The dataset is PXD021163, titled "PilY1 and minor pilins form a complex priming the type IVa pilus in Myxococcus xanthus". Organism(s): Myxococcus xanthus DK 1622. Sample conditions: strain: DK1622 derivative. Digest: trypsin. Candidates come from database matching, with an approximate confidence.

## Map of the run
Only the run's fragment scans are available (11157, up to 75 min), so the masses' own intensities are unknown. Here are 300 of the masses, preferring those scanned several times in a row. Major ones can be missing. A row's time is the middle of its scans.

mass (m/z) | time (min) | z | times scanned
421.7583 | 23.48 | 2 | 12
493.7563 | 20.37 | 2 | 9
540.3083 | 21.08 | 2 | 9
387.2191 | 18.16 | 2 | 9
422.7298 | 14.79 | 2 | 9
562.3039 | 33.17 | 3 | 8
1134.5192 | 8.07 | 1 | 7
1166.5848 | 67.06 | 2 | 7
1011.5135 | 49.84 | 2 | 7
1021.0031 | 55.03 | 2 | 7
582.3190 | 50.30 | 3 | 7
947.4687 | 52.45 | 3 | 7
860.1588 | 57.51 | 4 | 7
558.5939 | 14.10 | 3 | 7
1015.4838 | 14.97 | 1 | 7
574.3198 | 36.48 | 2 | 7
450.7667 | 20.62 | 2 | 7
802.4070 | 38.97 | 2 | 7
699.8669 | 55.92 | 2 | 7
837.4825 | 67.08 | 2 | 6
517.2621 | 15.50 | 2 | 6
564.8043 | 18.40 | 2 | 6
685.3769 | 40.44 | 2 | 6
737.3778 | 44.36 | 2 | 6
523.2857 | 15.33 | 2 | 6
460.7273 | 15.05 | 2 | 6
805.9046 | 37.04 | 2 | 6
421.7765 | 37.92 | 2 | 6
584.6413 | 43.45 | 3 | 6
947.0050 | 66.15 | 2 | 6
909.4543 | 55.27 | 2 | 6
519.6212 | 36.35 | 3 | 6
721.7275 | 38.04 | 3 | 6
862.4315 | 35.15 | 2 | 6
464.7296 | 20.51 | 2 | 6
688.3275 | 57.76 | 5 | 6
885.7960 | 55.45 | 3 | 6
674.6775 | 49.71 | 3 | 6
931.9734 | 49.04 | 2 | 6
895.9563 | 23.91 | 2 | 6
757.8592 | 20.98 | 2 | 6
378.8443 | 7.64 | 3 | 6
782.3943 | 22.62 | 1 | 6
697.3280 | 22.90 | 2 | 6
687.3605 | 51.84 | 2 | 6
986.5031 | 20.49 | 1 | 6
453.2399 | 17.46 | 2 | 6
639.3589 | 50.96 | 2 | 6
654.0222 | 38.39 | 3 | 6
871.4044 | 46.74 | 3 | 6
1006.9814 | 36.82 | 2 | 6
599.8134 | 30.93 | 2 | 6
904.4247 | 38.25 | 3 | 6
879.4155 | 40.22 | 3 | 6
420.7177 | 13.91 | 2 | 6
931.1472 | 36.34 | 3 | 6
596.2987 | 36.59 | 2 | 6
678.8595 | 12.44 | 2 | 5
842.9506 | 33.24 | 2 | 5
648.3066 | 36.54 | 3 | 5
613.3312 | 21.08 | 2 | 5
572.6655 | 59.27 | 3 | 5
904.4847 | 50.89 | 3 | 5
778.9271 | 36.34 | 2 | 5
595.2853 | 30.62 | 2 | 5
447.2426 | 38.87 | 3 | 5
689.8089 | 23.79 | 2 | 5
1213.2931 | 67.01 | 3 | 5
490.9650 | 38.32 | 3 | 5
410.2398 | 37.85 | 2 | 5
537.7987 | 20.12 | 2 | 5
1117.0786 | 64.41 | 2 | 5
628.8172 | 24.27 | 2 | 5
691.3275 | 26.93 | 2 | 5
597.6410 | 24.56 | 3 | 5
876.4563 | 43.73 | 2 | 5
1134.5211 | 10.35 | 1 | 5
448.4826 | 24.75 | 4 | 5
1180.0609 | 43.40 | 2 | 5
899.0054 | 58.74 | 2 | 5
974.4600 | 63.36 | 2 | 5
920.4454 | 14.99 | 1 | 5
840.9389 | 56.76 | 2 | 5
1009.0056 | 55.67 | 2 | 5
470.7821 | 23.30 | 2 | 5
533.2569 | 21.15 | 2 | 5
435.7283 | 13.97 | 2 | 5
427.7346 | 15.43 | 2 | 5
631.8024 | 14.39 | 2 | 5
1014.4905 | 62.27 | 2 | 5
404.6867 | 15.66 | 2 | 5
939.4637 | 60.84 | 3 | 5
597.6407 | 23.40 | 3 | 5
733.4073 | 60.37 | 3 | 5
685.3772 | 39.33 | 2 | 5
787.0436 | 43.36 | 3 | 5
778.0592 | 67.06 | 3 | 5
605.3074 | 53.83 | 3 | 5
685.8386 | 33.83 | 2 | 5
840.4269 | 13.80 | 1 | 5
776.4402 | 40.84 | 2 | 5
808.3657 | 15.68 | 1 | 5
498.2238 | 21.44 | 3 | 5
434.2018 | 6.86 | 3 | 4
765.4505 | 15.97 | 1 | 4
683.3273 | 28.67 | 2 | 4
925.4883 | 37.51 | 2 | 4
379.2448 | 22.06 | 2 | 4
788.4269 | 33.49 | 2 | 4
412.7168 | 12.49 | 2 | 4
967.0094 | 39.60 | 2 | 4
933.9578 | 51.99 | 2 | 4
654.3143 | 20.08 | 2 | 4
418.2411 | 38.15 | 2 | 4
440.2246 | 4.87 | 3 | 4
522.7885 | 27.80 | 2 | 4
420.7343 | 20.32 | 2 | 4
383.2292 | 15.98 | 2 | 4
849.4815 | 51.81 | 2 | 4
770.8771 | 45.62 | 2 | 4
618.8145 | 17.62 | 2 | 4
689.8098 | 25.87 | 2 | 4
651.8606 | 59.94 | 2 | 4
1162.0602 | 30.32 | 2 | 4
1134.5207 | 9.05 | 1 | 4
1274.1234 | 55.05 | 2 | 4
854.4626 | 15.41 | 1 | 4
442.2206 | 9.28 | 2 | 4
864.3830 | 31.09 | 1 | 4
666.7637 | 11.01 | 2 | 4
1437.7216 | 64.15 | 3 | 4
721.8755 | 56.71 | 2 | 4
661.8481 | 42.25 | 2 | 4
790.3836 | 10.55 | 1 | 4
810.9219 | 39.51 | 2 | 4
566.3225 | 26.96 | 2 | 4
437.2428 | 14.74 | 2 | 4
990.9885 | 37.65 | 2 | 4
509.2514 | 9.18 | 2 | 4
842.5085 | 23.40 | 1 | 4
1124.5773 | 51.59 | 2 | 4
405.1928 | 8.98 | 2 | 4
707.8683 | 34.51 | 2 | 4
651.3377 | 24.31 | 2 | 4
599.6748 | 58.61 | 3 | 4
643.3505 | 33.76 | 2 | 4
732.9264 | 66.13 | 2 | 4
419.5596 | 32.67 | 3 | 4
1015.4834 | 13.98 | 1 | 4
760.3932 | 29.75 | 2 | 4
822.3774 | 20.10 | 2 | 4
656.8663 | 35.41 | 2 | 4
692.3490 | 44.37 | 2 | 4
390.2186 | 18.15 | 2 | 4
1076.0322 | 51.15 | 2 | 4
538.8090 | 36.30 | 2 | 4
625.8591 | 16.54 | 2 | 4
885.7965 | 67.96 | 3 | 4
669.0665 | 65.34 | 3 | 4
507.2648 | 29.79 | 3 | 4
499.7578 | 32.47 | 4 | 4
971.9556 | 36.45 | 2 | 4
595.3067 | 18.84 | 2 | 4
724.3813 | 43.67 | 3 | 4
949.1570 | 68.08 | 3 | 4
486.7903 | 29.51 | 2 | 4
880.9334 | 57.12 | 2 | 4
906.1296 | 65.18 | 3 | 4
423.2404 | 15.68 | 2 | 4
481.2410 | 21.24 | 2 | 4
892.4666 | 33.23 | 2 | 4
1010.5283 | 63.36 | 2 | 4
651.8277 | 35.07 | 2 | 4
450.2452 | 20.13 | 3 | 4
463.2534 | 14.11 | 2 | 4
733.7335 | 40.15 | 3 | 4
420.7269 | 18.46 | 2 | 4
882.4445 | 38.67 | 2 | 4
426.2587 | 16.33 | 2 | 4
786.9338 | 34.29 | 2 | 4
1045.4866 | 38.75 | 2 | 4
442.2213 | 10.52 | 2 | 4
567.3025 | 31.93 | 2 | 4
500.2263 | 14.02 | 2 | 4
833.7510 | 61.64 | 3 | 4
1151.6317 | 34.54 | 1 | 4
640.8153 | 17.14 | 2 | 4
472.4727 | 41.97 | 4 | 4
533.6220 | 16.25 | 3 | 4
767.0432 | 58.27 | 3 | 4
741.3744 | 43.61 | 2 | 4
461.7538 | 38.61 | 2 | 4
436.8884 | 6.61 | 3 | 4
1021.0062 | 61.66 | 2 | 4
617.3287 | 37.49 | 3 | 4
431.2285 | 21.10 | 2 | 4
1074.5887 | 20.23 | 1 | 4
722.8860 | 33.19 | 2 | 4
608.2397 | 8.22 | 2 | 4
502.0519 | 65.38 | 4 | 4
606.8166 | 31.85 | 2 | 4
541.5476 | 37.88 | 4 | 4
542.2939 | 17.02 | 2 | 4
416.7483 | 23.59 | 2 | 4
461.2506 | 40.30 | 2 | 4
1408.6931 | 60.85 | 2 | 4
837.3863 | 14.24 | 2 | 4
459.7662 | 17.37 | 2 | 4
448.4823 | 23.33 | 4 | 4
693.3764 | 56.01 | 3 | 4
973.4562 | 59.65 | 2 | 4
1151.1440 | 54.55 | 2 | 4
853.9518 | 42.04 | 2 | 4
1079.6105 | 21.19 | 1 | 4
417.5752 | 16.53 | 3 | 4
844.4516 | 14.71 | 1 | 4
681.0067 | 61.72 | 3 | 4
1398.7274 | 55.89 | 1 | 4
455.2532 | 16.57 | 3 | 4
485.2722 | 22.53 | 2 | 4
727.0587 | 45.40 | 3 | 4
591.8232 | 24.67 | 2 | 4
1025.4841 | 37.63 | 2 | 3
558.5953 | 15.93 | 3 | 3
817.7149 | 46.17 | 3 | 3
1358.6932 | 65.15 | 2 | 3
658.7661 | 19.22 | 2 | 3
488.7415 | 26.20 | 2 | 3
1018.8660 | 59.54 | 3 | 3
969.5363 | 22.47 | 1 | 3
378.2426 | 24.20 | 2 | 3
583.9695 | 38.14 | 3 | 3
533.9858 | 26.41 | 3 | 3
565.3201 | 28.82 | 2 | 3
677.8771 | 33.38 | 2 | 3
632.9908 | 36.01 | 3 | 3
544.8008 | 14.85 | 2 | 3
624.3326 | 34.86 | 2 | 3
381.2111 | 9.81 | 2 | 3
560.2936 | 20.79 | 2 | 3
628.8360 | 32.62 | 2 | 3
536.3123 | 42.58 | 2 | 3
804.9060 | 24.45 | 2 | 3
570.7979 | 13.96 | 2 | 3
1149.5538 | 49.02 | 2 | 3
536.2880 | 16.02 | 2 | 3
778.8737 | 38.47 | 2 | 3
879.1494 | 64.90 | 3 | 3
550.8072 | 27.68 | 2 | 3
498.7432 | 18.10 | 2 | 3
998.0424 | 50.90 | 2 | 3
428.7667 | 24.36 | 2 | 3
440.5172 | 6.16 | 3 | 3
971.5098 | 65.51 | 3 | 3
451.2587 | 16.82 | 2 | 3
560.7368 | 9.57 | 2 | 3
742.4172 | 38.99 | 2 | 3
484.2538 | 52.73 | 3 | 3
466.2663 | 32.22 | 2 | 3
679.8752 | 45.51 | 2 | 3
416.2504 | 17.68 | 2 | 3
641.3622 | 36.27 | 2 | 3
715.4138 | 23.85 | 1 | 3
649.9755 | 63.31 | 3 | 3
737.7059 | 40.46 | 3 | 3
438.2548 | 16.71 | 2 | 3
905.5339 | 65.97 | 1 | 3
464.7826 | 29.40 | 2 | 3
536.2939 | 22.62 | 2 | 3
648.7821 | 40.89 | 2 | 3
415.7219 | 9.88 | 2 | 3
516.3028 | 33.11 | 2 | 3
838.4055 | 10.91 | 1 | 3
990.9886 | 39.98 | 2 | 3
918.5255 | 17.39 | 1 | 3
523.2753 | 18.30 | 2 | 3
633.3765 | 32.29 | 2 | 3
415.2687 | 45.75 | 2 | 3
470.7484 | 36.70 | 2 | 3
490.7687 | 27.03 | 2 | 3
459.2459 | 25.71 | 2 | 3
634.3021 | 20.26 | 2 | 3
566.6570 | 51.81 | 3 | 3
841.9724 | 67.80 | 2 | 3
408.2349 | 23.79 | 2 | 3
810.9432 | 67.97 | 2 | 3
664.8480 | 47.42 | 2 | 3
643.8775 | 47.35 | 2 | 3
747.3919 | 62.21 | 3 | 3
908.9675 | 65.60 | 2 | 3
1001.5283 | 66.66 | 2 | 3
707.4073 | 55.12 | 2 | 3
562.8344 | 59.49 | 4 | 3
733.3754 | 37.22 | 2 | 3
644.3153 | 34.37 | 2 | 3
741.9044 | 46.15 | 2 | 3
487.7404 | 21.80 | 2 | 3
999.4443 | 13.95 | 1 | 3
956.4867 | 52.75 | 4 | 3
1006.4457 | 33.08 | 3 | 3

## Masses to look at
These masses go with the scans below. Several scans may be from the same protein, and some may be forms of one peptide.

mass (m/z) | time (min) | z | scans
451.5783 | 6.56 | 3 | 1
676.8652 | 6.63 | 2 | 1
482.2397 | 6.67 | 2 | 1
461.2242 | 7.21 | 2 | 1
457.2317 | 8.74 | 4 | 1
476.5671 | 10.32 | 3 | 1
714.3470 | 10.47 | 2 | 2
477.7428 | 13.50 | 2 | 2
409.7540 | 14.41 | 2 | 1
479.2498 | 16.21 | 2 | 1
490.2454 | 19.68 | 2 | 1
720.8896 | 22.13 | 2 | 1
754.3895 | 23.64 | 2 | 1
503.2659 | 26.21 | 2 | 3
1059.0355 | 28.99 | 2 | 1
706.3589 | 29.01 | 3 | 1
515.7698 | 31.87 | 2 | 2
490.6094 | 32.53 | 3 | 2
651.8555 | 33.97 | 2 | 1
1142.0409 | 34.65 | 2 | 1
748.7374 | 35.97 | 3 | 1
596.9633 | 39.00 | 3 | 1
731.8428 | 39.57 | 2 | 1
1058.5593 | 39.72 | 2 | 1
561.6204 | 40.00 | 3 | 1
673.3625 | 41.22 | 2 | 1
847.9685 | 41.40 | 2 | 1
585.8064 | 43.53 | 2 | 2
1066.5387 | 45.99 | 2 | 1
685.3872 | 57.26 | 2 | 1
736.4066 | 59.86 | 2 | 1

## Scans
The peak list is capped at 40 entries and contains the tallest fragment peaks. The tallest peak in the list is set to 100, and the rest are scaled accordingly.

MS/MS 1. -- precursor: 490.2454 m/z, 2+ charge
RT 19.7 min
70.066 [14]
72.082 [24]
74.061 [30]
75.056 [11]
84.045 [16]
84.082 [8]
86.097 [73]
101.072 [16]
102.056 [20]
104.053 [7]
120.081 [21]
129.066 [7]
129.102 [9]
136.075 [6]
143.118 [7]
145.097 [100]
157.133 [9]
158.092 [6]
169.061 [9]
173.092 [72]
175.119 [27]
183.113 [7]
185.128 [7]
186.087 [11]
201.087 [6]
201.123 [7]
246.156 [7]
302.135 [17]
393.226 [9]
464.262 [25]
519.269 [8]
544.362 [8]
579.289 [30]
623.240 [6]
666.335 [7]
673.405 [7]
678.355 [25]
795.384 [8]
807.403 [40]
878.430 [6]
Peptide matches:
  TAEVDAFAR (99%)
Protein: Lipoprotein (MXAN_1162, Q1DD51)
Fragment ions:
mz,ion
145.097,a2
173.092,b2
807.403,y7
579.289,y5
74.061,a1
175.119,y1
678.355,y6
464.262,y4
72.082,Imm-V
120.081,Imm-F
102.056,Imm-E
302.135,b3
84.045,Imm-E-H2O
393.226,y3
246.156,y2
158.092,y1-NH3
878.430,y8
201.087,internal-AE

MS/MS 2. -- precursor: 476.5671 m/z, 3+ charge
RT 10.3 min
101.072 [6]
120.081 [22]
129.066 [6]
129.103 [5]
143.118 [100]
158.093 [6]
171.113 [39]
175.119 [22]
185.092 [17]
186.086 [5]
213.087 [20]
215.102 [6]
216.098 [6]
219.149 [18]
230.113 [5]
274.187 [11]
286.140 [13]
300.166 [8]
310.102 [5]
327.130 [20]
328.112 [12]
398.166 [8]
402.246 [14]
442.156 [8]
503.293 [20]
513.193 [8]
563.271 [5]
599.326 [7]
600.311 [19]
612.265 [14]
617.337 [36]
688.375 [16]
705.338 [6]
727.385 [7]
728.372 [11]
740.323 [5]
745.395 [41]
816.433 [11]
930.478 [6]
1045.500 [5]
Peptide matches:
  AVDPDNAGANTQVR (99%)
Protein: Alkaline phosphatase (MXAN_1389, Q1DCH7)
Fragment ions:
mz,ion
143.118,a2
745.395,y7
171.113,b2
617.337,y5
175.119,y1
503.293,y4
213.087,internal-DP
327.130,internal-PDN
600.311,y5-NH3
185.092,internal-DP-CO
688.375,y6
612.265,b6
402.246,y3
286.140,b3
328.112,internal-DPD
274.187,y2
728.372,y7-NH3
816.433,y8
442.156,internal-DPDN
398.166,internal-PDNA
300.166,y5-H2O²⁺
727.385,y7-H2O
599.326,y5-H2O
101.072,Imm-Q
930.478,y9
216.098,internal-NT
129.066,internal-AG
158.093,y1-NH3
215.102,internal-VD
230.113,internal-TQ
563.271,y11-NH3²⁺
1045.500,y10
186.086,internal-NA
740.323,b8

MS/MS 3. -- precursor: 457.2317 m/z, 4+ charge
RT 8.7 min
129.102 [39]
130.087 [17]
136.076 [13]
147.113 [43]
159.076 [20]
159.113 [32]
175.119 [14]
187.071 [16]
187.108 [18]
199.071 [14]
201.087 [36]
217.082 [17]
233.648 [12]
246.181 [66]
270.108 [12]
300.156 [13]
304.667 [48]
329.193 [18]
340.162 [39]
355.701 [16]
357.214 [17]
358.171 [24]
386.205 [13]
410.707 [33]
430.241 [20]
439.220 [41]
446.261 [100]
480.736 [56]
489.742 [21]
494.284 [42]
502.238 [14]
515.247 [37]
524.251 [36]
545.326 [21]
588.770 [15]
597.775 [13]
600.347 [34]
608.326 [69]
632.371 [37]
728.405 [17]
Peptide matches:
  RLSHNPDGTSESVAEVK (99%)
Protein: Uncharacterized protein (MXAN_4641, Q1D3G6)
Fragment ions:
mz,ion
446.261,y4
608.326,b5
246.181,y2
480.736,b9-H2O²⁺
304.667,b5²⁺
147.113,y1
494.284,b4
439.220,b8²⁺
129.102,y1-H2O
524.251,b10-H2O²⁺
201.087,internal-AE
410.707,b7²⁺
159.113,internal-SV-CO
489.742,b9²⁺
545.326,y5
159.076,internal-GT
187.108,internal-SV
130.087,y1-NH3
357.214,y3-H2O
217.082,internal-SE
588.770,b11-H2O²⁺
199.071,internal-SE-H2O
597.775,b11²⁺
300.156,internal-VAE
270.108,internal-PDG

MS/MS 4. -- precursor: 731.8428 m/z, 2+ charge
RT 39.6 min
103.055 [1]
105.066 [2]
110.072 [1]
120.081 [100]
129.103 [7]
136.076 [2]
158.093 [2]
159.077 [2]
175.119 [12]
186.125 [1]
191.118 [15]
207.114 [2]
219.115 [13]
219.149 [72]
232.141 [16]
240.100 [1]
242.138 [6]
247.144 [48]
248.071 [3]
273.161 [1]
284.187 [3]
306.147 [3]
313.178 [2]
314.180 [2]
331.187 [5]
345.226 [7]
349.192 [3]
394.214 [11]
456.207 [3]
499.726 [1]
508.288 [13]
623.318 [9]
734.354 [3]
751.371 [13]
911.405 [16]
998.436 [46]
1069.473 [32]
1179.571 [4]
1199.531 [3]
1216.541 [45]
Peptide matches:
  FVFASC(+57.02)QDYIGR (99%)
Protein: Alkaline phosphatase (MXAN_1389, Q1DCH7)
Fragment ions:
mz,ion
120.081,Imm-F
219.149,a2
247.144,b2
998.436,y8
1216.541,y10
1069.473,y9
232.141,y2
911.405,y7
508.288,y4
751.371,y6
175.119,y1
394.214,b3
623.318,y5
345.226,y3
248.071,internal-SC(+57.02)
306.147,internal-FAS
456.207,y7²⁺
734.354,y6-NH3
159.077,internal-AS
158.093,y1-NH3
136.076,Imm-Y
499.726,y8²⁺

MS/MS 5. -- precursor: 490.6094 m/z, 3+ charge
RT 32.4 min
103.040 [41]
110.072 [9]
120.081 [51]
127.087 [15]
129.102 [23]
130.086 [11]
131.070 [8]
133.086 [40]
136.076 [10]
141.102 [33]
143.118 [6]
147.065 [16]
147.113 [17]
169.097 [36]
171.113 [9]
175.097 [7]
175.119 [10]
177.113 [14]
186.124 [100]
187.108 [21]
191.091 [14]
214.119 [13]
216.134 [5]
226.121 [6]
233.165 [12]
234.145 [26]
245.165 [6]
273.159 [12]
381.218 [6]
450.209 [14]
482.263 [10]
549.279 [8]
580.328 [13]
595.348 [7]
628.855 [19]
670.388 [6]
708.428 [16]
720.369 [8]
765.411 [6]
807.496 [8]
Peptide matches:
  NVPAGSHVLLTFSK (99%)
Protein: Lipoprotein (MXAN_0522, Q1DEY2)
Fragment ions:
mz,ion
186.124,a2
120.081,Imm-F
169.097,internal-PA
141.102,internal-PA-CO
234.145,y2
129.102,y1-H2O
628.855,y12²⁺
147.113,y1
708.428,y6
450.209,internal-PAGSH
214.119,b2
580.328,y11²⁺
130.086,y1-NH3
482.263,y4
110.072,Imm-H
807.496,y7
549.279,internal-PAGSHV
595.348,y5
226.121,internal-PAG
381.218,y3
216.134,y2-H2O

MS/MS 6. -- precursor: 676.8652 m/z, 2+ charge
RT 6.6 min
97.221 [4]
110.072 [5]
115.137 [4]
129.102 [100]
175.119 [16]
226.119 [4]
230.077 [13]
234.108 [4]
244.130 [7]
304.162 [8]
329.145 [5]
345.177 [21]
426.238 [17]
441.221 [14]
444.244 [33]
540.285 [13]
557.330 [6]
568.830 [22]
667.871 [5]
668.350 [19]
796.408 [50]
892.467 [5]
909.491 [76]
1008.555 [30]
Peptide matches:
  TDKVIQQVHER (99%)
Protein: Alkaline phosphatase (MXAN_1389, Q1DCH7)
Fragment ions:
mz,ion
909.491,y7
796.408,y6
444.244,b4
1008.555,y8
568.830,y9²⁺
345.177,b3
668.350,y5
426.238,b4-H2O
175.119,y1
441.221,y3
540.285,y4
304.162,y2
244.130,internal-DK
557.330,b5
892.467,y7-NH3
110.072,Imm-H

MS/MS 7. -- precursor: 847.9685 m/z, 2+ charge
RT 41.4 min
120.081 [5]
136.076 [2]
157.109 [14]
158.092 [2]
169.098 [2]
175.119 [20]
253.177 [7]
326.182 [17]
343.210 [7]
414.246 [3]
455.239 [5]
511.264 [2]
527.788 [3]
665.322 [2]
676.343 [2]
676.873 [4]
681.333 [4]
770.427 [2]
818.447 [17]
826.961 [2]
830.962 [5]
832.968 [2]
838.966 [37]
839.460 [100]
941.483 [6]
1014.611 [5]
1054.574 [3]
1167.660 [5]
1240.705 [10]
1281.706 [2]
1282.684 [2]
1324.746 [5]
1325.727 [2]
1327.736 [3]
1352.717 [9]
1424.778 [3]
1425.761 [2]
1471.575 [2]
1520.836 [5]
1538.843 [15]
Peptide matches:
  RPNSPELFLLNAPAR (99%)
Protein: Uncharacterized protein (MXAN_4641, Q1D3G6)
Fragment ions:
mz,ion
839.460,p-NH3²⁺
838.966,p-H2O²⁺
175.119,y1
326.182,y3-NH3
1538.843,y14
157.109,y1-H2O
1240.705,y11
1352.717,b12
343.210,y3
941.483,b8
1014.611,y9
120.081,Imm-F
455.239,b4
1167.660,b10
1324.746,a12
1520.836,b14
676.873,b12²⁺
681.333,b6
1424.778,y13-NH3
527.788,b9²⁺
1054.574,b9
414.246,y4
1327.736,y12
158.092,y1-NH3
1281.706,b11
511.264,y5-NH3
169.098,internal-AP

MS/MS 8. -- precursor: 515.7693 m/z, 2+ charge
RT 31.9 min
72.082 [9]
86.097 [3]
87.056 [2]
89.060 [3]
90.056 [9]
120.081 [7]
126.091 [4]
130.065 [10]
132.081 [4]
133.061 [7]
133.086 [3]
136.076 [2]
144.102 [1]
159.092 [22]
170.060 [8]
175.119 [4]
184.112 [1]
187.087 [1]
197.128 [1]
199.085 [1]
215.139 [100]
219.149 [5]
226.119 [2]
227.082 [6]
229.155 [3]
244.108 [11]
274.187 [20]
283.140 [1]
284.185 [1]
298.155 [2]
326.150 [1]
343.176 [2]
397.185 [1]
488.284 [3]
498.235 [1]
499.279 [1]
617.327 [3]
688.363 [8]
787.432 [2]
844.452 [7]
Peptide matches:
  WGVAEVDVR (99%)
Protein: Protein translocase subunit SecD (secD, Q1D3B6)
Fragment ions:
mz,ion
159.092,Imm-W
274.187,y2
244.108,b2
72.082,Imm-V
688.363,y6
844.452,y8
175.119,y1
488.284,y4
617.327,y5
787.432,y7
343.176,b3

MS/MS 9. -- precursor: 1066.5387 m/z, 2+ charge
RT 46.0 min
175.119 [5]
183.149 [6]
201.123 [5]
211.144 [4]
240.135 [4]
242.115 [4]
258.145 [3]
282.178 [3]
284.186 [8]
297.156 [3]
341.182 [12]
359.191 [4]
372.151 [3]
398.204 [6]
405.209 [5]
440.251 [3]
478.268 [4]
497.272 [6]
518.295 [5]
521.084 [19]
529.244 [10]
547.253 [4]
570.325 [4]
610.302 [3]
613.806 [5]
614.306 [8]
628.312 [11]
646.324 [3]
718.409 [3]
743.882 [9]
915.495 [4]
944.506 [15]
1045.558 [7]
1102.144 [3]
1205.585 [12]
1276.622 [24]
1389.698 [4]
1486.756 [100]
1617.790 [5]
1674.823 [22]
Peptide matches:
  VTGTVGMPIAC(+57.02)TPETVITER (99%)
Protein: Uncharacterized protein (MXAN_4641, Q1D3G6)
Fragment ions:
mz,ion
1486.756,y13
1276.622,y11
1674.823,y15
944.506,y8
1205.585,y10
341.182,b4-H2O
628.312,b7-H2O
743.882,y13²⁺
1045.558,y9
497.272,b6-H2O
183.149,internal-PI-CO
1617.790,y14
405.209,y3
518.295,y4
175.119,y1
201.123,b2
359.191,b4
1389.698,y12
240.135,b3-H2O
211.144,internal-PI
718.409,y6
440.251,b5-H2O
646.324,b7
258.145,b3

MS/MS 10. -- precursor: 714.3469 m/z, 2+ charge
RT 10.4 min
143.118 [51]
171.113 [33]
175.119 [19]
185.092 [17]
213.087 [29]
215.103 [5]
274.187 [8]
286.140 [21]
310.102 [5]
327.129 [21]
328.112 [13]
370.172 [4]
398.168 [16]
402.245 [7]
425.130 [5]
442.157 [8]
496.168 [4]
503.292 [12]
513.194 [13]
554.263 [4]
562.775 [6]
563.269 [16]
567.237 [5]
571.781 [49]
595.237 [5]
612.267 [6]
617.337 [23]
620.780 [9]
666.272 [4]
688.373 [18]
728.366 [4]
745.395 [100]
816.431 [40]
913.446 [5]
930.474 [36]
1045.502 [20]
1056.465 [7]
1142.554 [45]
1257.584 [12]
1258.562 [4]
Same neutral mass as scan 2, in a different charge state and at about the same time. The peaks in common include that scan's y3, y4, y5, y6, y7, y8, y9 and y10.
Peptide matches:
  AVDPDNAGANTQVR (99%)
Protein: Alkaline phosphatase (MXAN_1389, Q1DCH7)
Fragment ions:
mz,ion
745.395,y7
143.118,a2
571.781,y11²⁺
1142.554,y11
816.431,y8
930.474,y9
171.113,b2
213.087,internal-DP
617.337,y5
286.140,b3
327.129,internal-PDN
1045.502,y10
175.119,y1
688.373,y6
185.092,internal-DP-CO
563.269,y11-NH3²⁺
398.168,internal-PDNA
328.112,internal-DPD
503.292,y4
1257.584,y12
620.780,y12-NH3²⁺
274.187,y2
442.157,internal-DPDN
402.245,y3
562.775,y11-H2O²⁺
612.267,b6
913.446,y9-NH3
215.103,internal-VD
595.237,b6-NH3
666.272,b7-NH3
728.366,y7-NH3

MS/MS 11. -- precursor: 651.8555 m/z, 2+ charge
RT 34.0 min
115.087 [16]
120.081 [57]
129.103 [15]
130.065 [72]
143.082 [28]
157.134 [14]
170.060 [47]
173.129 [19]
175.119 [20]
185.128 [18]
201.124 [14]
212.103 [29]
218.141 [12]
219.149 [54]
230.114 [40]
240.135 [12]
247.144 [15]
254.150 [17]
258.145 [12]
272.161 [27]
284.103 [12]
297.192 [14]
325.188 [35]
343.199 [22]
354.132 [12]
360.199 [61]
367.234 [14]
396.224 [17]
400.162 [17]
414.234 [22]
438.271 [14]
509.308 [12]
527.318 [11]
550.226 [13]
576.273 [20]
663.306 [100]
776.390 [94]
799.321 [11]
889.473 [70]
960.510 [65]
Peptide matches:
  AASLALLSTDGQR (99%)
Protein: Prepilin-type N-terminal cleavage/methylation domain protein (MXAN_1369, Q1DCJ7)
Fragment ions:
mz,ion
663.306,y6
776.390,y7
889.473,y8
960.510,y9
360.199,y3
230.114,b3
325.188,b4-H2O
212.103,b3-H2O
143.082,b2
272.161,internal-ASL
414.234,b5
343.199,b4
576.273,y5
175.119,y1
173.129,internal-SL-CO
185.128,internal-LA
396.224,b5-H2O
254.150,internal-ASL-H2O
115.087,a2
157.134,internal-LA-CO
201.124,internal-SL
509.308,b6-H2O
527.318,b6

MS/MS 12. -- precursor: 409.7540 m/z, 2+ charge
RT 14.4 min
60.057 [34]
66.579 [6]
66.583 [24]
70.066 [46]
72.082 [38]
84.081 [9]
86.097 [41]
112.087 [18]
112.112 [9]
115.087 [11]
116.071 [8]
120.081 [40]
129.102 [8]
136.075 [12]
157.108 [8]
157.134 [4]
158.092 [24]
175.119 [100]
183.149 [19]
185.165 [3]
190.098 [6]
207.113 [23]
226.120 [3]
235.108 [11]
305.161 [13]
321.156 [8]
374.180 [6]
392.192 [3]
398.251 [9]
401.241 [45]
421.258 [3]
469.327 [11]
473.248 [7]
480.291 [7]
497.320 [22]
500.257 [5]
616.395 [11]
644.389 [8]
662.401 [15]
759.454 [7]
Peptide matches:
  RGAIVFR (98%)
Protein: Prepilin-type N-terminal cleavage/methylation domain protein (MXAN_1369, Q1DCJ7)
Fragment ions:
mz,ion
175.119,y1
401.241,p-NH3²⁺
86.097,Imm-L/I
120.081,Imm-F
72.082,Imm-V
158.092,y1-NH3
497.320,b5
112.087,Imm-R-NH3
662.401,y6
305.161,y2-NH3
616.395,a6
469.327,a5
398.251,b4
157.108,y1-H2O
644.389,b6
480.291,b5-NH3
421.258,y3

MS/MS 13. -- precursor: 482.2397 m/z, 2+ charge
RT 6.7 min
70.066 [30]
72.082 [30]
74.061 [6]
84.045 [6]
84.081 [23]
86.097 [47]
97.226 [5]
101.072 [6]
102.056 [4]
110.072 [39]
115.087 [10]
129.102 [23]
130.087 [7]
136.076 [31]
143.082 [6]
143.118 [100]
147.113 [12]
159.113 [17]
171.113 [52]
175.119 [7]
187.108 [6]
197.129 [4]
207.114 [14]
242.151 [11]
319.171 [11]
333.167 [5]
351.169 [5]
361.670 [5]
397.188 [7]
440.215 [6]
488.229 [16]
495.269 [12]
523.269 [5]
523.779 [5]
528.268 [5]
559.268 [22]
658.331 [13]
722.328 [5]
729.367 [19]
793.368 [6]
Peptide matches:
  GLAYAHM(+15.99)GK (99%)
Protein: Alkaline phosphatase (MXAN_1389, Q1DCH7)
Fragment ions:
mz,ion
143.118,a2
171.113,b2
86.097,Imm-L/I
110.072,Imm-H
136.076,Imm-Y
129.102,y1-H2O
84.081,Imm-K-NH3
559.268,y5
729.367,y7-CH4SO
488.229,y4
658.331,y6-CH4SO
495.269,y5-CH4SO
147.113,y1
242.151,b3
397.188,y7²⁺
130.087,y1-NH3
793.368,y7
187.108,y2-NH3
722.328,y6
351.169,y3
361.670,y6²⁺

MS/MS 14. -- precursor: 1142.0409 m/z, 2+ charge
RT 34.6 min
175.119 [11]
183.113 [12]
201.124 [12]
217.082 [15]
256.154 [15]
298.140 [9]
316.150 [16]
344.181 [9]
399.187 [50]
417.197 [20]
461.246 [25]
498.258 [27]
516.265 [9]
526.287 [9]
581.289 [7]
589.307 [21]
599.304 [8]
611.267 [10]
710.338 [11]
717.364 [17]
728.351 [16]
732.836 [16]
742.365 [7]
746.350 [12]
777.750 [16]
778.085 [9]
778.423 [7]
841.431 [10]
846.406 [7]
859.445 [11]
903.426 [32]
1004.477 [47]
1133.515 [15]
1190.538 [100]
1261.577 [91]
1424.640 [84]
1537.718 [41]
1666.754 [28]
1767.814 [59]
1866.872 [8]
Peptide matches:
  TDVTVTELYAGETGEQGAGGTAR (99%)
Protein: Uncharacterized protein (MXAN_4641, Q1D3G6)
Fragment ions:
mz,ion
1190.538,y13
1261.577,y14
1424.640,y15
1767.814,y18
399.187,b4-H2O
1004.477,y11
1537.718,y16
903.426,y10
1666.754,y17
498.258,b5-H2O
461.246,y5
589.307,y7
417.197,b4
717.364,y8
316.150,b3
728.351,b7-H2O
1133.515,y12
217.082,b2
201.124,internal-VT
746.350,b7
183.113,internal-VT-H2O
859.445,b8
175.119,y1
841.431,b8-H2O
516.265,b5
298.140,b3-H2O
344.181,internal-TEL
599.304,b6-H2O
1866.872,y19
846.406,y9

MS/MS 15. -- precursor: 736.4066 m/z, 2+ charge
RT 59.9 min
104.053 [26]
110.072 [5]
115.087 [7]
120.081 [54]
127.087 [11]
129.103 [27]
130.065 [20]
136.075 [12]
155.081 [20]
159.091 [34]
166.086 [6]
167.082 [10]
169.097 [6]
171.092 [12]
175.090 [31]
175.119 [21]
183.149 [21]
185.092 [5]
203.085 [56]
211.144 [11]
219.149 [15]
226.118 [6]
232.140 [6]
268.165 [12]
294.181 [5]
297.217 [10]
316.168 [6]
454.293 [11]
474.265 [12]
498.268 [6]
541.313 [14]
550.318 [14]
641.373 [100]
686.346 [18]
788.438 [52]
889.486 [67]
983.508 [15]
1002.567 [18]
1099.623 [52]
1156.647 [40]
Peptide matches:
  MALGPLTFPAQLGR (99%)
Protein: Lipoprotein (MXAN_1162, Q1DD51)
Fragment ions:
mz,ion
641.373,y6
889.486,y8
203.085,b2
120.081,Imm-F
788.438,y7
1099.623,y10
1156.647,y11
175.090,a2
104.053,Imm-M
183.149,internal-PL-CO
175.119,y1
155.081,internal-GP
1002.567,y9
550.318,y10²⁺
541.313,y10-H2O²⁺
268.165,internal-LGP
211.144,internal-PL
127.087,internal-GP-CO
169.097,internal-PA
232.140,y2
316.168,b3

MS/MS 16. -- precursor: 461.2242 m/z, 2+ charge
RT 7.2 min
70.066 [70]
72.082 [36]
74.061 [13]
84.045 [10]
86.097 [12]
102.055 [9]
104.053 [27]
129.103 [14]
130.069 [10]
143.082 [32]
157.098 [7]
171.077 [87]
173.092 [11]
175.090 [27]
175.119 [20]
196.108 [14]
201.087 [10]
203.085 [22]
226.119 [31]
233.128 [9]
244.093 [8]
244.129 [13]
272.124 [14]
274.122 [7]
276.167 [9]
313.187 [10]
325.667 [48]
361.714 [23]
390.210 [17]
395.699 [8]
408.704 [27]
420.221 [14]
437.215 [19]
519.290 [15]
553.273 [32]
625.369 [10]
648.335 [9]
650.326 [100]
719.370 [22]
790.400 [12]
Peptide matches:
  MAAEVASSR (90%)
Protein: Flagellar motor protein (MXAN_4440, Q1D412)
Fragment ions:
mz,ion
72.082,Imm-V
104.053,Imm-M
175.090,a2
203.085,b2
719.370,y7
175.119,y1
519.290,y5
420.221,y4
272.124,internal-AAE
790.400,y8
84.045,Imm-E-H2O
648.335,y6
102.055,Imm-E
274.122,b3

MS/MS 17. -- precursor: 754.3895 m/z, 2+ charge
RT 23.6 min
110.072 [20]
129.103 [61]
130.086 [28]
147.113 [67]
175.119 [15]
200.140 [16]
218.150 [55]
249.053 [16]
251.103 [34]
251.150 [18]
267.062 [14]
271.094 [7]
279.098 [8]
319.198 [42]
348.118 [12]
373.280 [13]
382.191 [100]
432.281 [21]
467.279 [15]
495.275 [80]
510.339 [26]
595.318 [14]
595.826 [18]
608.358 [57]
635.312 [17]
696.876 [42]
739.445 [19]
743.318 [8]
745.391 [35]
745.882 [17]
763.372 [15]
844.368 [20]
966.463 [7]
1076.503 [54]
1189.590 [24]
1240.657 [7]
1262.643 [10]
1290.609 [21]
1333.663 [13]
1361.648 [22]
Peptide matches:
  DYSLRQPSELTAK (99%)
Protein: Alkaline phosphatase (MXAN_1389, Q1DCH7)
Fragment ions:
mz,ion
382.191,b6²⁺
147.113,y1
129.103,y1-H2O
218.150,y2
1076.503,b9
319.198,y3
696.876,y12²⁺
745.391,p-H2O²⁺
251.103,a2
130.086,y1-NH3
1189.590,b10
432.281,y4
745.882,p-NH3²⁺
635.312,b5
200.140,y2-H2O
763.372,b6
348.118,b3-H2O
279.098,b2

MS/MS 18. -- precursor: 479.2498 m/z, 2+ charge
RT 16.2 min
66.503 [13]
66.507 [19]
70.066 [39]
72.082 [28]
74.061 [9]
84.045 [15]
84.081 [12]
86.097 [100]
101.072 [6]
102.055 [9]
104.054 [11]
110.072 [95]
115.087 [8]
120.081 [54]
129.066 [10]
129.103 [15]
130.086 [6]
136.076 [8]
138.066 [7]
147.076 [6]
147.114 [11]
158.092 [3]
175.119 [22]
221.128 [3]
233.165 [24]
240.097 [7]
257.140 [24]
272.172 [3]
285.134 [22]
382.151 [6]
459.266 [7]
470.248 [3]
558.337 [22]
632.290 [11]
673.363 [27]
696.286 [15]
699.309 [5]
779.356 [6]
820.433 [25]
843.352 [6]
Peptide matches:
  HFDVGGVAR (99%)
Protein: Uracil phosphoribosyltransferase (MXAN_0123, Q1DG17)
Fragment ions:
mz,ion
110.072,Imm-H
120.081,Imm-F
72.082,Imm-V
673.363,y7
820.433,y8
257.140,a2
558.337,y6
285.134,b2
175.119,y1
459.266,y5
382.151,b3-H2O
158.092,y1-NH3
470.248,p-H2O²⁺

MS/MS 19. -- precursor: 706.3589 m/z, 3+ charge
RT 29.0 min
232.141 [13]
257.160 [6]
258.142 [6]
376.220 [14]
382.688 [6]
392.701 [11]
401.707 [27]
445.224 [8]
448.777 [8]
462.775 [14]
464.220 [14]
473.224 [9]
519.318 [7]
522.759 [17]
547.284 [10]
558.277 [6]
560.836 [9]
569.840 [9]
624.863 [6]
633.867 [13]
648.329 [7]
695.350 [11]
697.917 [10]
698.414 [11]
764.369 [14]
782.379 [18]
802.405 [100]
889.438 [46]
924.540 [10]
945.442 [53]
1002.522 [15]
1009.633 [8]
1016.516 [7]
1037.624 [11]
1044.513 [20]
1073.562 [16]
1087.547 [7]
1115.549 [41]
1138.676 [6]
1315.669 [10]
Peptide matches:
  RGPPTADSYVALSPGTSVEGR (99%)
Protein: Extracellular protease domain protein (MXAN_6539, Q1CY62)
Fragment ions:
mz,ion
802.405,y8
945.442,b9
889.438,y9
1115.549,b11
401.707,y8²⁺
1044.513,b10
782.379,b8
522.759,b10²⁺
1073.562,y11
1002.522,y10
464.220,b9-H2O²⁺
764.369,b8-H2O
232.141,y2
392.701,y8-H2O²⁺
695.350,b7
547.284,y5
1315.669,b13
473.224,b9²⁺
445.224,y9²⁺
1016.516,a10
648.329,y6
1087.547,a11
382.688,b8-H2O²⁺
558.277,b11²⁺
Probable second peptide in the scan: TRLLVFGHITQK [z=2] - y3 376.220, b8 924.540, b9 1037.624, b10 1138.676

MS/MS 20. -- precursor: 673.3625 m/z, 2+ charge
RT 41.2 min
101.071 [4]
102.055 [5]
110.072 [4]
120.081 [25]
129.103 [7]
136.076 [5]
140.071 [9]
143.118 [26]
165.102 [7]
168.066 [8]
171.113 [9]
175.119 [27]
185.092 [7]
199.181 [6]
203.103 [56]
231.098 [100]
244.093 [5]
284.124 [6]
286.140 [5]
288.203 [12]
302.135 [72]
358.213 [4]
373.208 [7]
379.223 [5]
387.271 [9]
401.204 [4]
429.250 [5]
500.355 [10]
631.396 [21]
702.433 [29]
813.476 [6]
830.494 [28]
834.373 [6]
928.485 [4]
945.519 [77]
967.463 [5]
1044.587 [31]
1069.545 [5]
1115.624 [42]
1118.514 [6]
Peptide matches:
  TEAVDQAMLVIR (99%)
Protein: Protein translocase subunit SecD (secD, Q1D3B6)
Fragment ions:
mz,ion
231.098,b2
945.519,y8
302.135,b3
203.103,a2
1115.624,y10
1044.587,y9
702.433,y6
830.494,y7
175.119,y1
143.118,internal-AV-CO
631.396,y5
288.203,y2
500.355,y4
171.113,internal-AV
387.271,y3
373.208,a4
284.124,b3-H2O
102.055,Imm-E
244.093,internal-DQ
286.140,internal-AVD
928.485,y8-NH3
101.071,Imm-Q
401.204,b4

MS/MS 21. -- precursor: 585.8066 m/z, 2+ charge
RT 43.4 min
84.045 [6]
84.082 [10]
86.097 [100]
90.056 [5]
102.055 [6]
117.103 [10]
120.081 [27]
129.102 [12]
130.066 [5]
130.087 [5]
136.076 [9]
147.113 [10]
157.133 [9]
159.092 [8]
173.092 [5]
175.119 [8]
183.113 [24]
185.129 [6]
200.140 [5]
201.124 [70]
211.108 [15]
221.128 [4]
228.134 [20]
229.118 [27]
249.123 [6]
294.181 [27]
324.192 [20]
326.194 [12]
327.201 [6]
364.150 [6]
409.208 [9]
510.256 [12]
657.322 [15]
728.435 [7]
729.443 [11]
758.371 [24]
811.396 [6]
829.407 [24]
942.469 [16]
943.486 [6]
Peptide matches:
  EVLATFTDFK (99%)
Protein: Protein translocase subunit SecD (secD, Q1D3B6)
Fragment ions:
mz,ion
86.097,Imm-L/I
201.124,a2
120.081,Imm-F
229.118,b2
294.181,y2
829.407,y7
758.371,y6
324.192,b3-H2O
657.322,y5
211.108,b2-H2O
129.102,y1-H2O
510.256,y4
147.113,y1
84.082,Imm-K-NH3
157.133,internal-LA-CO
409.208,y3
84.045,Imm-E-H2O
249.123,internal-TF
102.055,a1
185.129,internal-LA
364.150,internal-FTD
811.396,y7-H2O
173.092,internal-AT
130.087,y1-NH3
221.128,internal-TF-CO

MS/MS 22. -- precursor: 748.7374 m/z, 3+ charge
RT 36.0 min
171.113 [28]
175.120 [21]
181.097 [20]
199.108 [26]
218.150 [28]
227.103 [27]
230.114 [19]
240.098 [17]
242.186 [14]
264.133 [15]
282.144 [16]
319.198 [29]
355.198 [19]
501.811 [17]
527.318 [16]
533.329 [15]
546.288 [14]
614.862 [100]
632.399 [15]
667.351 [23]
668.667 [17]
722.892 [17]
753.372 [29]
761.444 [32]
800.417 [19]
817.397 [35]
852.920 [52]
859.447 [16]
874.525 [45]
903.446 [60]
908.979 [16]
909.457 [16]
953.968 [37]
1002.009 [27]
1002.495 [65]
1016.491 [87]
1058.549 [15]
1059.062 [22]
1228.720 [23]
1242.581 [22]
Peptide matches:
  KLGEVSADTDPEKLEVTLTAK (99%)
Protein: Protein translocase subunit SecD (secD, Q1D3B6)
Fragment ions:
mz,ion
614.862,y11²⁺
1016.491,b10
874.525,y8
761.444,y7
319.198,y3
171.113,internal-LG
218.150,y2
227.103,internal-PE
1002.009,y19²⁺
199.108,internal-PE-CO
1228.720,y11
1242.581,b12
800.417,b8
355.198,internal-PEK
501.811,y9²⁺
722.892,y13²⁺
527.318,b5
908.979,y17²⁺
859.447,y16²⁺
1058.549,y20²⁺
533.329,y5
632.399,y6
242.186,b2

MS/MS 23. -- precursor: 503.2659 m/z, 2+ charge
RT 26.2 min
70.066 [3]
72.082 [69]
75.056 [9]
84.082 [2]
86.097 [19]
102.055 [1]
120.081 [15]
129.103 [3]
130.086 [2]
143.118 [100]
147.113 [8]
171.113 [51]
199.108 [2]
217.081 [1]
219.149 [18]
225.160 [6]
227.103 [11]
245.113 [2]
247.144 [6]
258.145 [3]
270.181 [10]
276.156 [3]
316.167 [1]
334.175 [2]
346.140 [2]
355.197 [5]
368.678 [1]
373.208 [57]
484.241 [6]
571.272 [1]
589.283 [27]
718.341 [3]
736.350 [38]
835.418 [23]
Peptide matches:
  GIVFSEPEK (99%)
Protein: Alkaline phosphatase (MXAN_1389, Q1DCH7)
Fragment ions:
mz,ion
143.118,a2
72.082,Imm-V
373.208,y3
171.113,b2
736.350,y6
589.283,y5
835.418,y7
86.097,Imm-L/I
219.149,internal-VF-CO
120.081,Imm-F
227.103,internal-EP
270.181,b3
147.113,y1
247.144,internal-VF
484.241,y4-H2O
355.197,y3-H2O
129.103,y1-H2O
718.341,y6-H2O
276.156,y2
70.066,Imm-P
258.145,y2-H2O
199.108,internal-EP-CO
130.086,y1-NH3
84.082,Imm-K-NH3
334.175,internal-VFS
102.055,Imm-E
571.272,y5-H2O
217.081,internal-SE
368.678,y6²⁺
316.167,internal-VFS-H2O

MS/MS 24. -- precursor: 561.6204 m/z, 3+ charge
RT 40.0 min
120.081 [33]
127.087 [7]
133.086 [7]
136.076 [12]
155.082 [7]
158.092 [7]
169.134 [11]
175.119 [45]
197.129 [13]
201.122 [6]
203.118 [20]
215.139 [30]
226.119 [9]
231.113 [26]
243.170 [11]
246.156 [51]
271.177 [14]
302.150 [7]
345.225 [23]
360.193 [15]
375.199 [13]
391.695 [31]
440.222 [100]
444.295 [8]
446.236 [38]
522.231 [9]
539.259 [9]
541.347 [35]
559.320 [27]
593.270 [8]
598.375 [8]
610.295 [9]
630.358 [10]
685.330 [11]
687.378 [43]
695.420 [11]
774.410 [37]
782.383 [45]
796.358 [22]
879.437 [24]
Peptide matches:
  AGPQNAAADLSGALAEAR (99%)
Protein: Prepilin-type N-terminal cleavage/methylation domain protein (MXAN_1369, Q1DCJ7)
Fragment ions:
mz,ion
246.156,y2
175.119,y1
687.378,y7
446.236,y4
774.410,y8
559.320,y5
796.358,b9
375.199,y3
630.358,y6
522.231,b6-NH3
226.119,b3
610.295,b7
539.259,b6
593.270,b7-NH3
158.092,y1-NH3

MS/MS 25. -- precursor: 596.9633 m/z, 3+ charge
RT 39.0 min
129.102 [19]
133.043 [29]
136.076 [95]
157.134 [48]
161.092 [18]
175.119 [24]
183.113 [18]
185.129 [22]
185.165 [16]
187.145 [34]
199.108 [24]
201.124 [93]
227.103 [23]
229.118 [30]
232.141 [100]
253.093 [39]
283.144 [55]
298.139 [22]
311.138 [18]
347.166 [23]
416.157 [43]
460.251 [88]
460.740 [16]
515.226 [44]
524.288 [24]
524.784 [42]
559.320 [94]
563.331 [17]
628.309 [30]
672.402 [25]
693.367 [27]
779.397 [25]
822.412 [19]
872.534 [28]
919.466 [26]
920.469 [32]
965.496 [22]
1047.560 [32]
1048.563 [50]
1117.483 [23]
Peptide matches:
  DHYVLTDGTDIVIDGR (99%)
Protein: DUF4440 domain-containing protein (MXAN_3853, Q1D5N8)
Fragment ions:
mz,ion
232.141,y2
136.076,Imm-Y
559.320,y5
201.124,internal-DI-CO
460.251,y4
515.226,b4
416.157,b3
253.093,b2
229.118,internal-DI
628.309,b5
672.402,y6
175.119,y1
1117.483,b10
347.166,y3

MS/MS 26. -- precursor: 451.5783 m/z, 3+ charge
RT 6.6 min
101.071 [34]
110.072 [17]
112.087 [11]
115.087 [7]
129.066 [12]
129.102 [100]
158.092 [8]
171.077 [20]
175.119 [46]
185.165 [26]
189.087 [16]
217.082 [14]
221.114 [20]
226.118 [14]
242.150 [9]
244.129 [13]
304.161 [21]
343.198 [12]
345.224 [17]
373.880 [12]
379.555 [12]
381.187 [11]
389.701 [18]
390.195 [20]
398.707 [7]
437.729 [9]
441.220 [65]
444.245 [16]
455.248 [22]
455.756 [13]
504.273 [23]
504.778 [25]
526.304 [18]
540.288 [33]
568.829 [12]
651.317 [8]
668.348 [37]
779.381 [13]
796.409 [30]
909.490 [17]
The same neutral mass as scan 6, in a different charge state and at about the same time. Shared peaks include scan 6's y1, y2, y3, y4, y5, y6, y7 and y9²⁺.
Peptide matches:
  TDKVIQQVHER (90%)
Protein: Alkaline phosphatase (MXAN_1389, Q1DCH7)
Fragment ions:
mz,ion
441.220,y3
175.119,y1
668.348,y5
101.071,Imm-Q
540.288,y4
796.409,y6
504.778,y8²⁺
455.248,y7²⁺
304.161,y2
221.114,y3²⁺
390.195,y6-NH3²⁺
389.701,y6-H2O²⁺
909.490,y7
110.072,Imm-H
444.245,b4
189.087,a2
217.082,b2
244.129,internal-DK
779.381,y6-NH3
568.829,y9²⁺
379.555,y9³⁺
343.198,b6²⁺
112.087,Imm-R-NH3
242.150,internal-IQ
158.092,y1-NH3
651.317,y5-NH3
398.707,y6²⁺

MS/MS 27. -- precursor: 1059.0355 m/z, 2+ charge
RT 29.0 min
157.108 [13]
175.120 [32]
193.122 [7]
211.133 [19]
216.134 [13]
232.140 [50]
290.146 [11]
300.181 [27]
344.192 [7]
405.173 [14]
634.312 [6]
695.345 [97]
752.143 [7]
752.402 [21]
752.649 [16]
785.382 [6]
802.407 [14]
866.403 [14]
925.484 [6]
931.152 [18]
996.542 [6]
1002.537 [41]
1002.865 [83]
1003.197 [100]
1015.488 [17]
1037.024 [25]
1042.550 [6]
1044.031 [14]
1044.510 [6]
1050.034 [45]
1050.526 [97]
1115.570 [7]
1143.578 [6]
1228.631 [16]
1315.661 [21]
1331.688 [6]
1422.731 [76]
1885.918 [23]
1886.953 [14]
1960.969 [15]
Same neutral mass as scan 19, at another charge and at about the same time. The peaks in common include scan 19's b7, b10, b13, y2, y8 and y10.
Peptide matches:
  RGPPTADSYVALSPGTSVEGR (90%)
Protein: Extracellular protease domain protein (MXAN_6539, Q1CY62)
Fragment ions:
mz,ion
695.345,b7
1050.526,p-NH3²⁺
1422.731,y14
232.140,y2
1050.034,p-H2O²⁺
1002.537,y10
175.120,y1
1885.918,b19
1315.661,b13
1228.631,b12
1960.969,y20
802.407,y8
157.108,y1-H2O
1044.510,b10
785.382,y8-NH3

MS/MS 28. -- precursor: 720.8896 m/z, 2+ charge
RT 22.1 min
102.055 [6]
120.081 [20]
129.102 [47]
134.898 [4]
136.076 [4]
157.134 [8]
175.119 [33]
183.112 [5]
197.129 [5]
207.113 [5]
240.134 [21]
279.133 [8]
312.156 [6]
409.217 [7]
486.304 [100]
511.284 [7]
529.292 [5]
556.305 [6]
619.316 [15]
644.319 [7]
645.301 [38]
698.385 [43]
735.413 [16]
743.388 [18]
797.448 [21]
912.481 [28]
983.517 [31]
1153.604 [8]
Peptide matches:
  LSEKADVPDPTLR (99%)
Protein: Alkaline phosphatase (MXAN_1389, Q1DCH7)
Fragment ions:
mz,ion
486.304,y4
698.385,y6
175.119,y1
983.517,y9
912.481,y8
797.448,y7
743.388,b7
644.319,b6
511.284,b5-H2O
556.305,y10²⁺
312.156,b3-H2O
102.055,Imm-E
529.292,b5
197.129,internal-VP
183.112,b2-H2O

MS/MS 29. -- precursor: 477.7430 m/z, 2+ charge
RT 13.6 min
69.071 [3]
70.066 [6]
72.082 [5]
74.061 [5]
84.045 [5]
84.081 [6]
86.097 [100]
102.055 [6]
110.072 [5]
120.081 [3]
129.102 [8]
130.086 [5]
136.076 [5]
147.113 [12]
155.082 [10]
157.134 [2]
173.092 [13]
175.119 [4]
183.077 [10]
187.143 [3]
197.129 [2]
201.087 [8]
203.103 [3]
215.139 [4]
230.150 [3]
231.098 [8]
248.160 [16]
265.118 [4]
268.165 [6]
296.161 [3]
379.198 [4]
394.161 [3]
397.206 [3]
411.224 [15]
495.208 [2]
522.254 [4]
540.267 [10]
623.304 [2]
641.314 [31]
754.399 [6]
Peptide matches:
  EAITEYTK (99%)
Protein: Protein translocase subunit SecD (secD, Q1D3B6)
Fragment ions:
mz,ion
86.097,Imm-L/I
641.314,y5
248.160,y2
411.224,y3
173.092,a2
147.113,y1
540.267,y4
183.077,b2-H2O
201.087,b2
129.102,y1-H2O
231.098,internal-TE
754.399,y6
102.055,a1
84.081,Imm-K-NH3
84.045,Imm-E-H2O
74.061,Imm-T
130.086,y1-NH3
136.076,Imm-Y
215.139,internal-IT
265.118,internal-YT
522.254,y4-H2O
397.206,b4-H2O
394.161,internal-TEY
187.143,internal-IT-CO
230.150,y2-H2O
203.103,internal-TE-CO
296.161,b3-H2O
623.304,y5-H2O
197.129,internal-IT-H2O
495.208,internal-TEYT

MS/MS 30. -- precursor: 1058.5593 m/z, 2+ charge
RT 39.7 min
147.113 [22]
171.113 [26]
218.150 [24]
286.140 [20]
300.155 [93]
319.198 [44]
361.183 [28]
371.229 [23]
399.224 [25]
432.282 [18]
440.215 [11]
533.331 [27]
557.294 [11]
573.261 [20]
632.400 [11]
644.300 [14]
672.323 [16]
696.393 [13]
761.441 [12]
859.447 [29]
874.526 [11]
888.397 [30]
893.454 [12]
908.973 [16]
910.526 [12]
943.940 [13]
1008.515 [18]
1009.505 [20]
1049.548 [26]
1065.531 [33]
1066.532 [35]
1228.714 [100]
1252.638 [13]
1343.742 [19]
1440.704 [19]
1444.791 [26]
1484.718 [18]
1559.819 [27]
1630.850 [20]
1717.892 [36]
Relative to scan 22, the neutral mass is about 128.09 Da lighter. The peaks in common include that scan's y2, y3, y5, y6, y7, y8, y11 and y16²⁺. Moved by the same mass: that scan's b5 to 399.224 (b4 here), b8 to 672.323 (b7 here), b10 to 888.397 (b9 here).
Peptide matches:
  LGEVSADTDPEKLEVTLTAK (99%)
Protein: Protein translocase subunit SecD (secD, Q1D3B6)
Fragment ions:
mz,ion
1228.714,y11
300.155,b3
319.198,y3
1717.892,y16
888.397,b9
859.447,y16²⁺
1559.819,y14
533.331,y5
1049.548,p-H2O²⁺
171.113,b2
1444.791,y13
399.224,b4
218.150,y2
371.229,a4
147.113,y1
286.140,internal-GEV
1630.850,y15
1343.742,y12
432.282,y4
1484.718,b14
672.323,b7
696.393,internal-PEKLEV
761.441,y7
874.526,y8
632.400,y6
557.294,b6

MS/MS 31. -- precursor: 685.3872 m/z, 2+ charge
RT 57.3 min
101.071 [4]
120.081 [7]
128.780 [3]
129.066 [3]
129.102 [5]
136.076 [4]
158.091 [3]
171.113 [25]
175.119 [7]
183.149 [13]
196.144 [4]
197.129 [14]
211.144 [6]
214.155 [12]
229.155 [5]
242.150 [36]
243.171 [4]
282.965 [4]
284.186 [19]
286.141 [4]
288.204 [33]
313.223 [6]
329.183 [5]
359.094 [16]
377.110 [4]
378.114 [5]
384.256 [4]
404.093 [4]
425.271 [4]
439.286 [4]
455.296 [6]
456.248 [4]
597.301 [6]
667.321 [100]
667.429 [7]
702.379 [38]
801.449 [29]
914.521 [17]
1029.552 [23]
Peptide matches:
  LGAVDLVGELDLR (99%)
Protein: Flagellar motor protein (MXAN_4440, Q1D412)
Fragment ions:
mz,ion
702.379,y6
242.150,b3
288.204,y2
801.449,y7
171.113,b2
1029.552,y9
914.521,y8
214.155,a3
175.119,y1
456.248,b5
101.071,internal-GA-CO
286.141,internal-AVD
129.066,internal-GA
158.091,y1-NH3

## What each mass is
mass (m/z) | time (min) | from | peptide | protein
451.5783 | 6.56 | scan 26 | TDKVIQQVHER | Alkaline phosphatase (Q1DCH7)
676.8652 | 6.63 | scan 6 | TDKVIQQVHER | Alkaline phosphatase (Q1DCH7)
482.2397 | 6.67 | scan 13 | GLAYAHM(+15.99)GK | Alkaline phosphatase (Q1DCH7)
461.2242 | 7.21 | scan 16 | MAAEVASSR | Flagellar motor protein (Q1D412)
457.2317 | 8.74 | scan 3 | RLSHNPDGTSESVAEVK | Uncharacterized protein (Q1D3G6)
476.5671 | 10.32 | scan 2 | AVDPDNAGANTQVR | Alkaline phosphatase (Q1DCH7)
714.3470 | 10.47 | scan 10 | AVDPDNAGANTQVR | Alkaline phosphatase (Q1DCH7)
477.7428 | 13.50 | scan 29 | EAITEYTK | secD
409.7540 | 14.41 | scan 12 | RGAIVFR | Prepilin-type N-terminal cleavage/methylation domain protein (Q1DCJ7)
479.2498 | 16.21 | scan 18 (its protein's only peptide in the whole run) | HFDVGGVAR | Uracil phosphoribosyltransferase (Q1DG17) (rests on one peptide)
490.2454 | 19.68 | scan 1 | TAEVDAFAR | Lipoprotein (Q1DD51)
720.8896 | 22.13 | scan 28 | LSEKADVPDPTLR | Alkaline phosphatase (Q1DCH7)
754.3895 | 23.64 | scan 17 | DYSLRQPSELTAK | Alkaline phosphatase (Q1DCH7)
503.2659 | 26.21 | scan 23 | GIVFSEPEK | Alkaline phosphatase (Q1DCH7)
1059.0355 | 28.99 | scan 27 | RGPPTADSYVALSPGTSVEGR | Extracellular protease domain protein (Q1CY62)
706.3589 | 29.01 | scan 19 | RGPPTADSYVALSPGTSVEGR | Extracellular protease domain protein (Q1CY62)
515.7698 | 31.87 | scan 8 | WGVAEVDVR | secD
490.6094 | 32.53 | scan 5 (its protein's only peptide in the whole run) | NVPAGSHVLLTFSK | Lipoprotein (Q1DEY2) (rests on one peptide)
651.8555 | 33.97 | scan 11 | AASLALLSTDGQR | Prepilin-type N-terminal cleavage/methylation domain protein (Q1DCJ7)
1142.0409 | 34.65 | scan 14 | TDVTVTELYAGETGEQGAGGTAR | Uncharacterized protein (Q1D3G6)
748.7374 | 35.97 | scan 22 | KLGEVSADTDPEKLEVTLTAK | secD
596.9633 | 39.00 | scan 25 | DHYVLTDGTDIVIDGR | DUF4440 domain-containing protein (Q1D5N8)
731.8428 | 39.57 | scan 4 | FVFASC(+57.02)QDYIGR | Alkaline phosphatase (Q1DCH7)
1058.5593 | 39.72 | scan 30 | LGEVSADTDPEKLEVTLTAK | secD
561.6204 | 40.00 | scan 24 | AGPQNAAADLSGALAEAR | Prepilin-type N-terminal cleavage/methylation domain protein (Q1DCJ7)
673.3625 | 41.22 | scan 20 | TEAVDQAMLVIR | secD
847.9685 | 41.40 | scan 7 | RPNSPELFLLNAPAR | Uncharacterized protein (Q1D3G6)
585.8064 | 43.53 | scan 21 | EVLATFTDFK | secD
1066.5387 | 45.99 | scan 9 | VTGTVGMPIAC(+57.02)TPETVITER | Uncharacterized protein (Q1D3G6)
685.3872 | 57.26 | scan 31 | LGAVDLVGELDLR | Flagellar motor protein (Q1D412)
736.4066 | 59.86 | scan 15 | MALGPLTFPAQLGR | Lipoprotein (Q1DD51)

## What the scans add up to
- Scans 1 and 15: 2 peptides of Lipoprotein (MXAN_1162, Q1DD51). These scans cover residues 896-904 and 1144-1157 of its 1259 residues.
- Scans 2, 4, 6, 10, 13, 17, 23, 26 and 28: 7 peptides of Alkaline phosphatase (MXAN_1389, Q1DCH7). These scans cover residues 84-97, 172-183, 224-232, 261-271, 486-494, 565-577 and 713-725 of its 741 residues.
- Scans 3, 7, 9 and 14: 4 peptides of Uncharacterized protein (MXAN_4641, Q1D3G6). These scans cover residues 185-204, 261-277, 314-336 and 452-466 of its 533 residues.
- Scans 8, 20, 21, 22, 29 and 30: 6 peptides of Protein translocase subunit SecD (secD, Q1D3B6). These scans cover residues 100-120, 131-140, 163-174, 180-188 and 263-270 of its 590 residues.
- Scans 11, 12 and 24: 3 peptides of Prepilin-type N-terminal cleavage/methylation domain protein (MXAN_1369, Q1DCJ7). These scans cover residues 39-56, 172-178 and 204-216 of its 235 residues.
- Scans 16 and 31: 2 peptides of Flagellar motor protein (MXAN_4440, Q1D412). These scans cover residues 360-372 and 641-649 of its 1198 residues.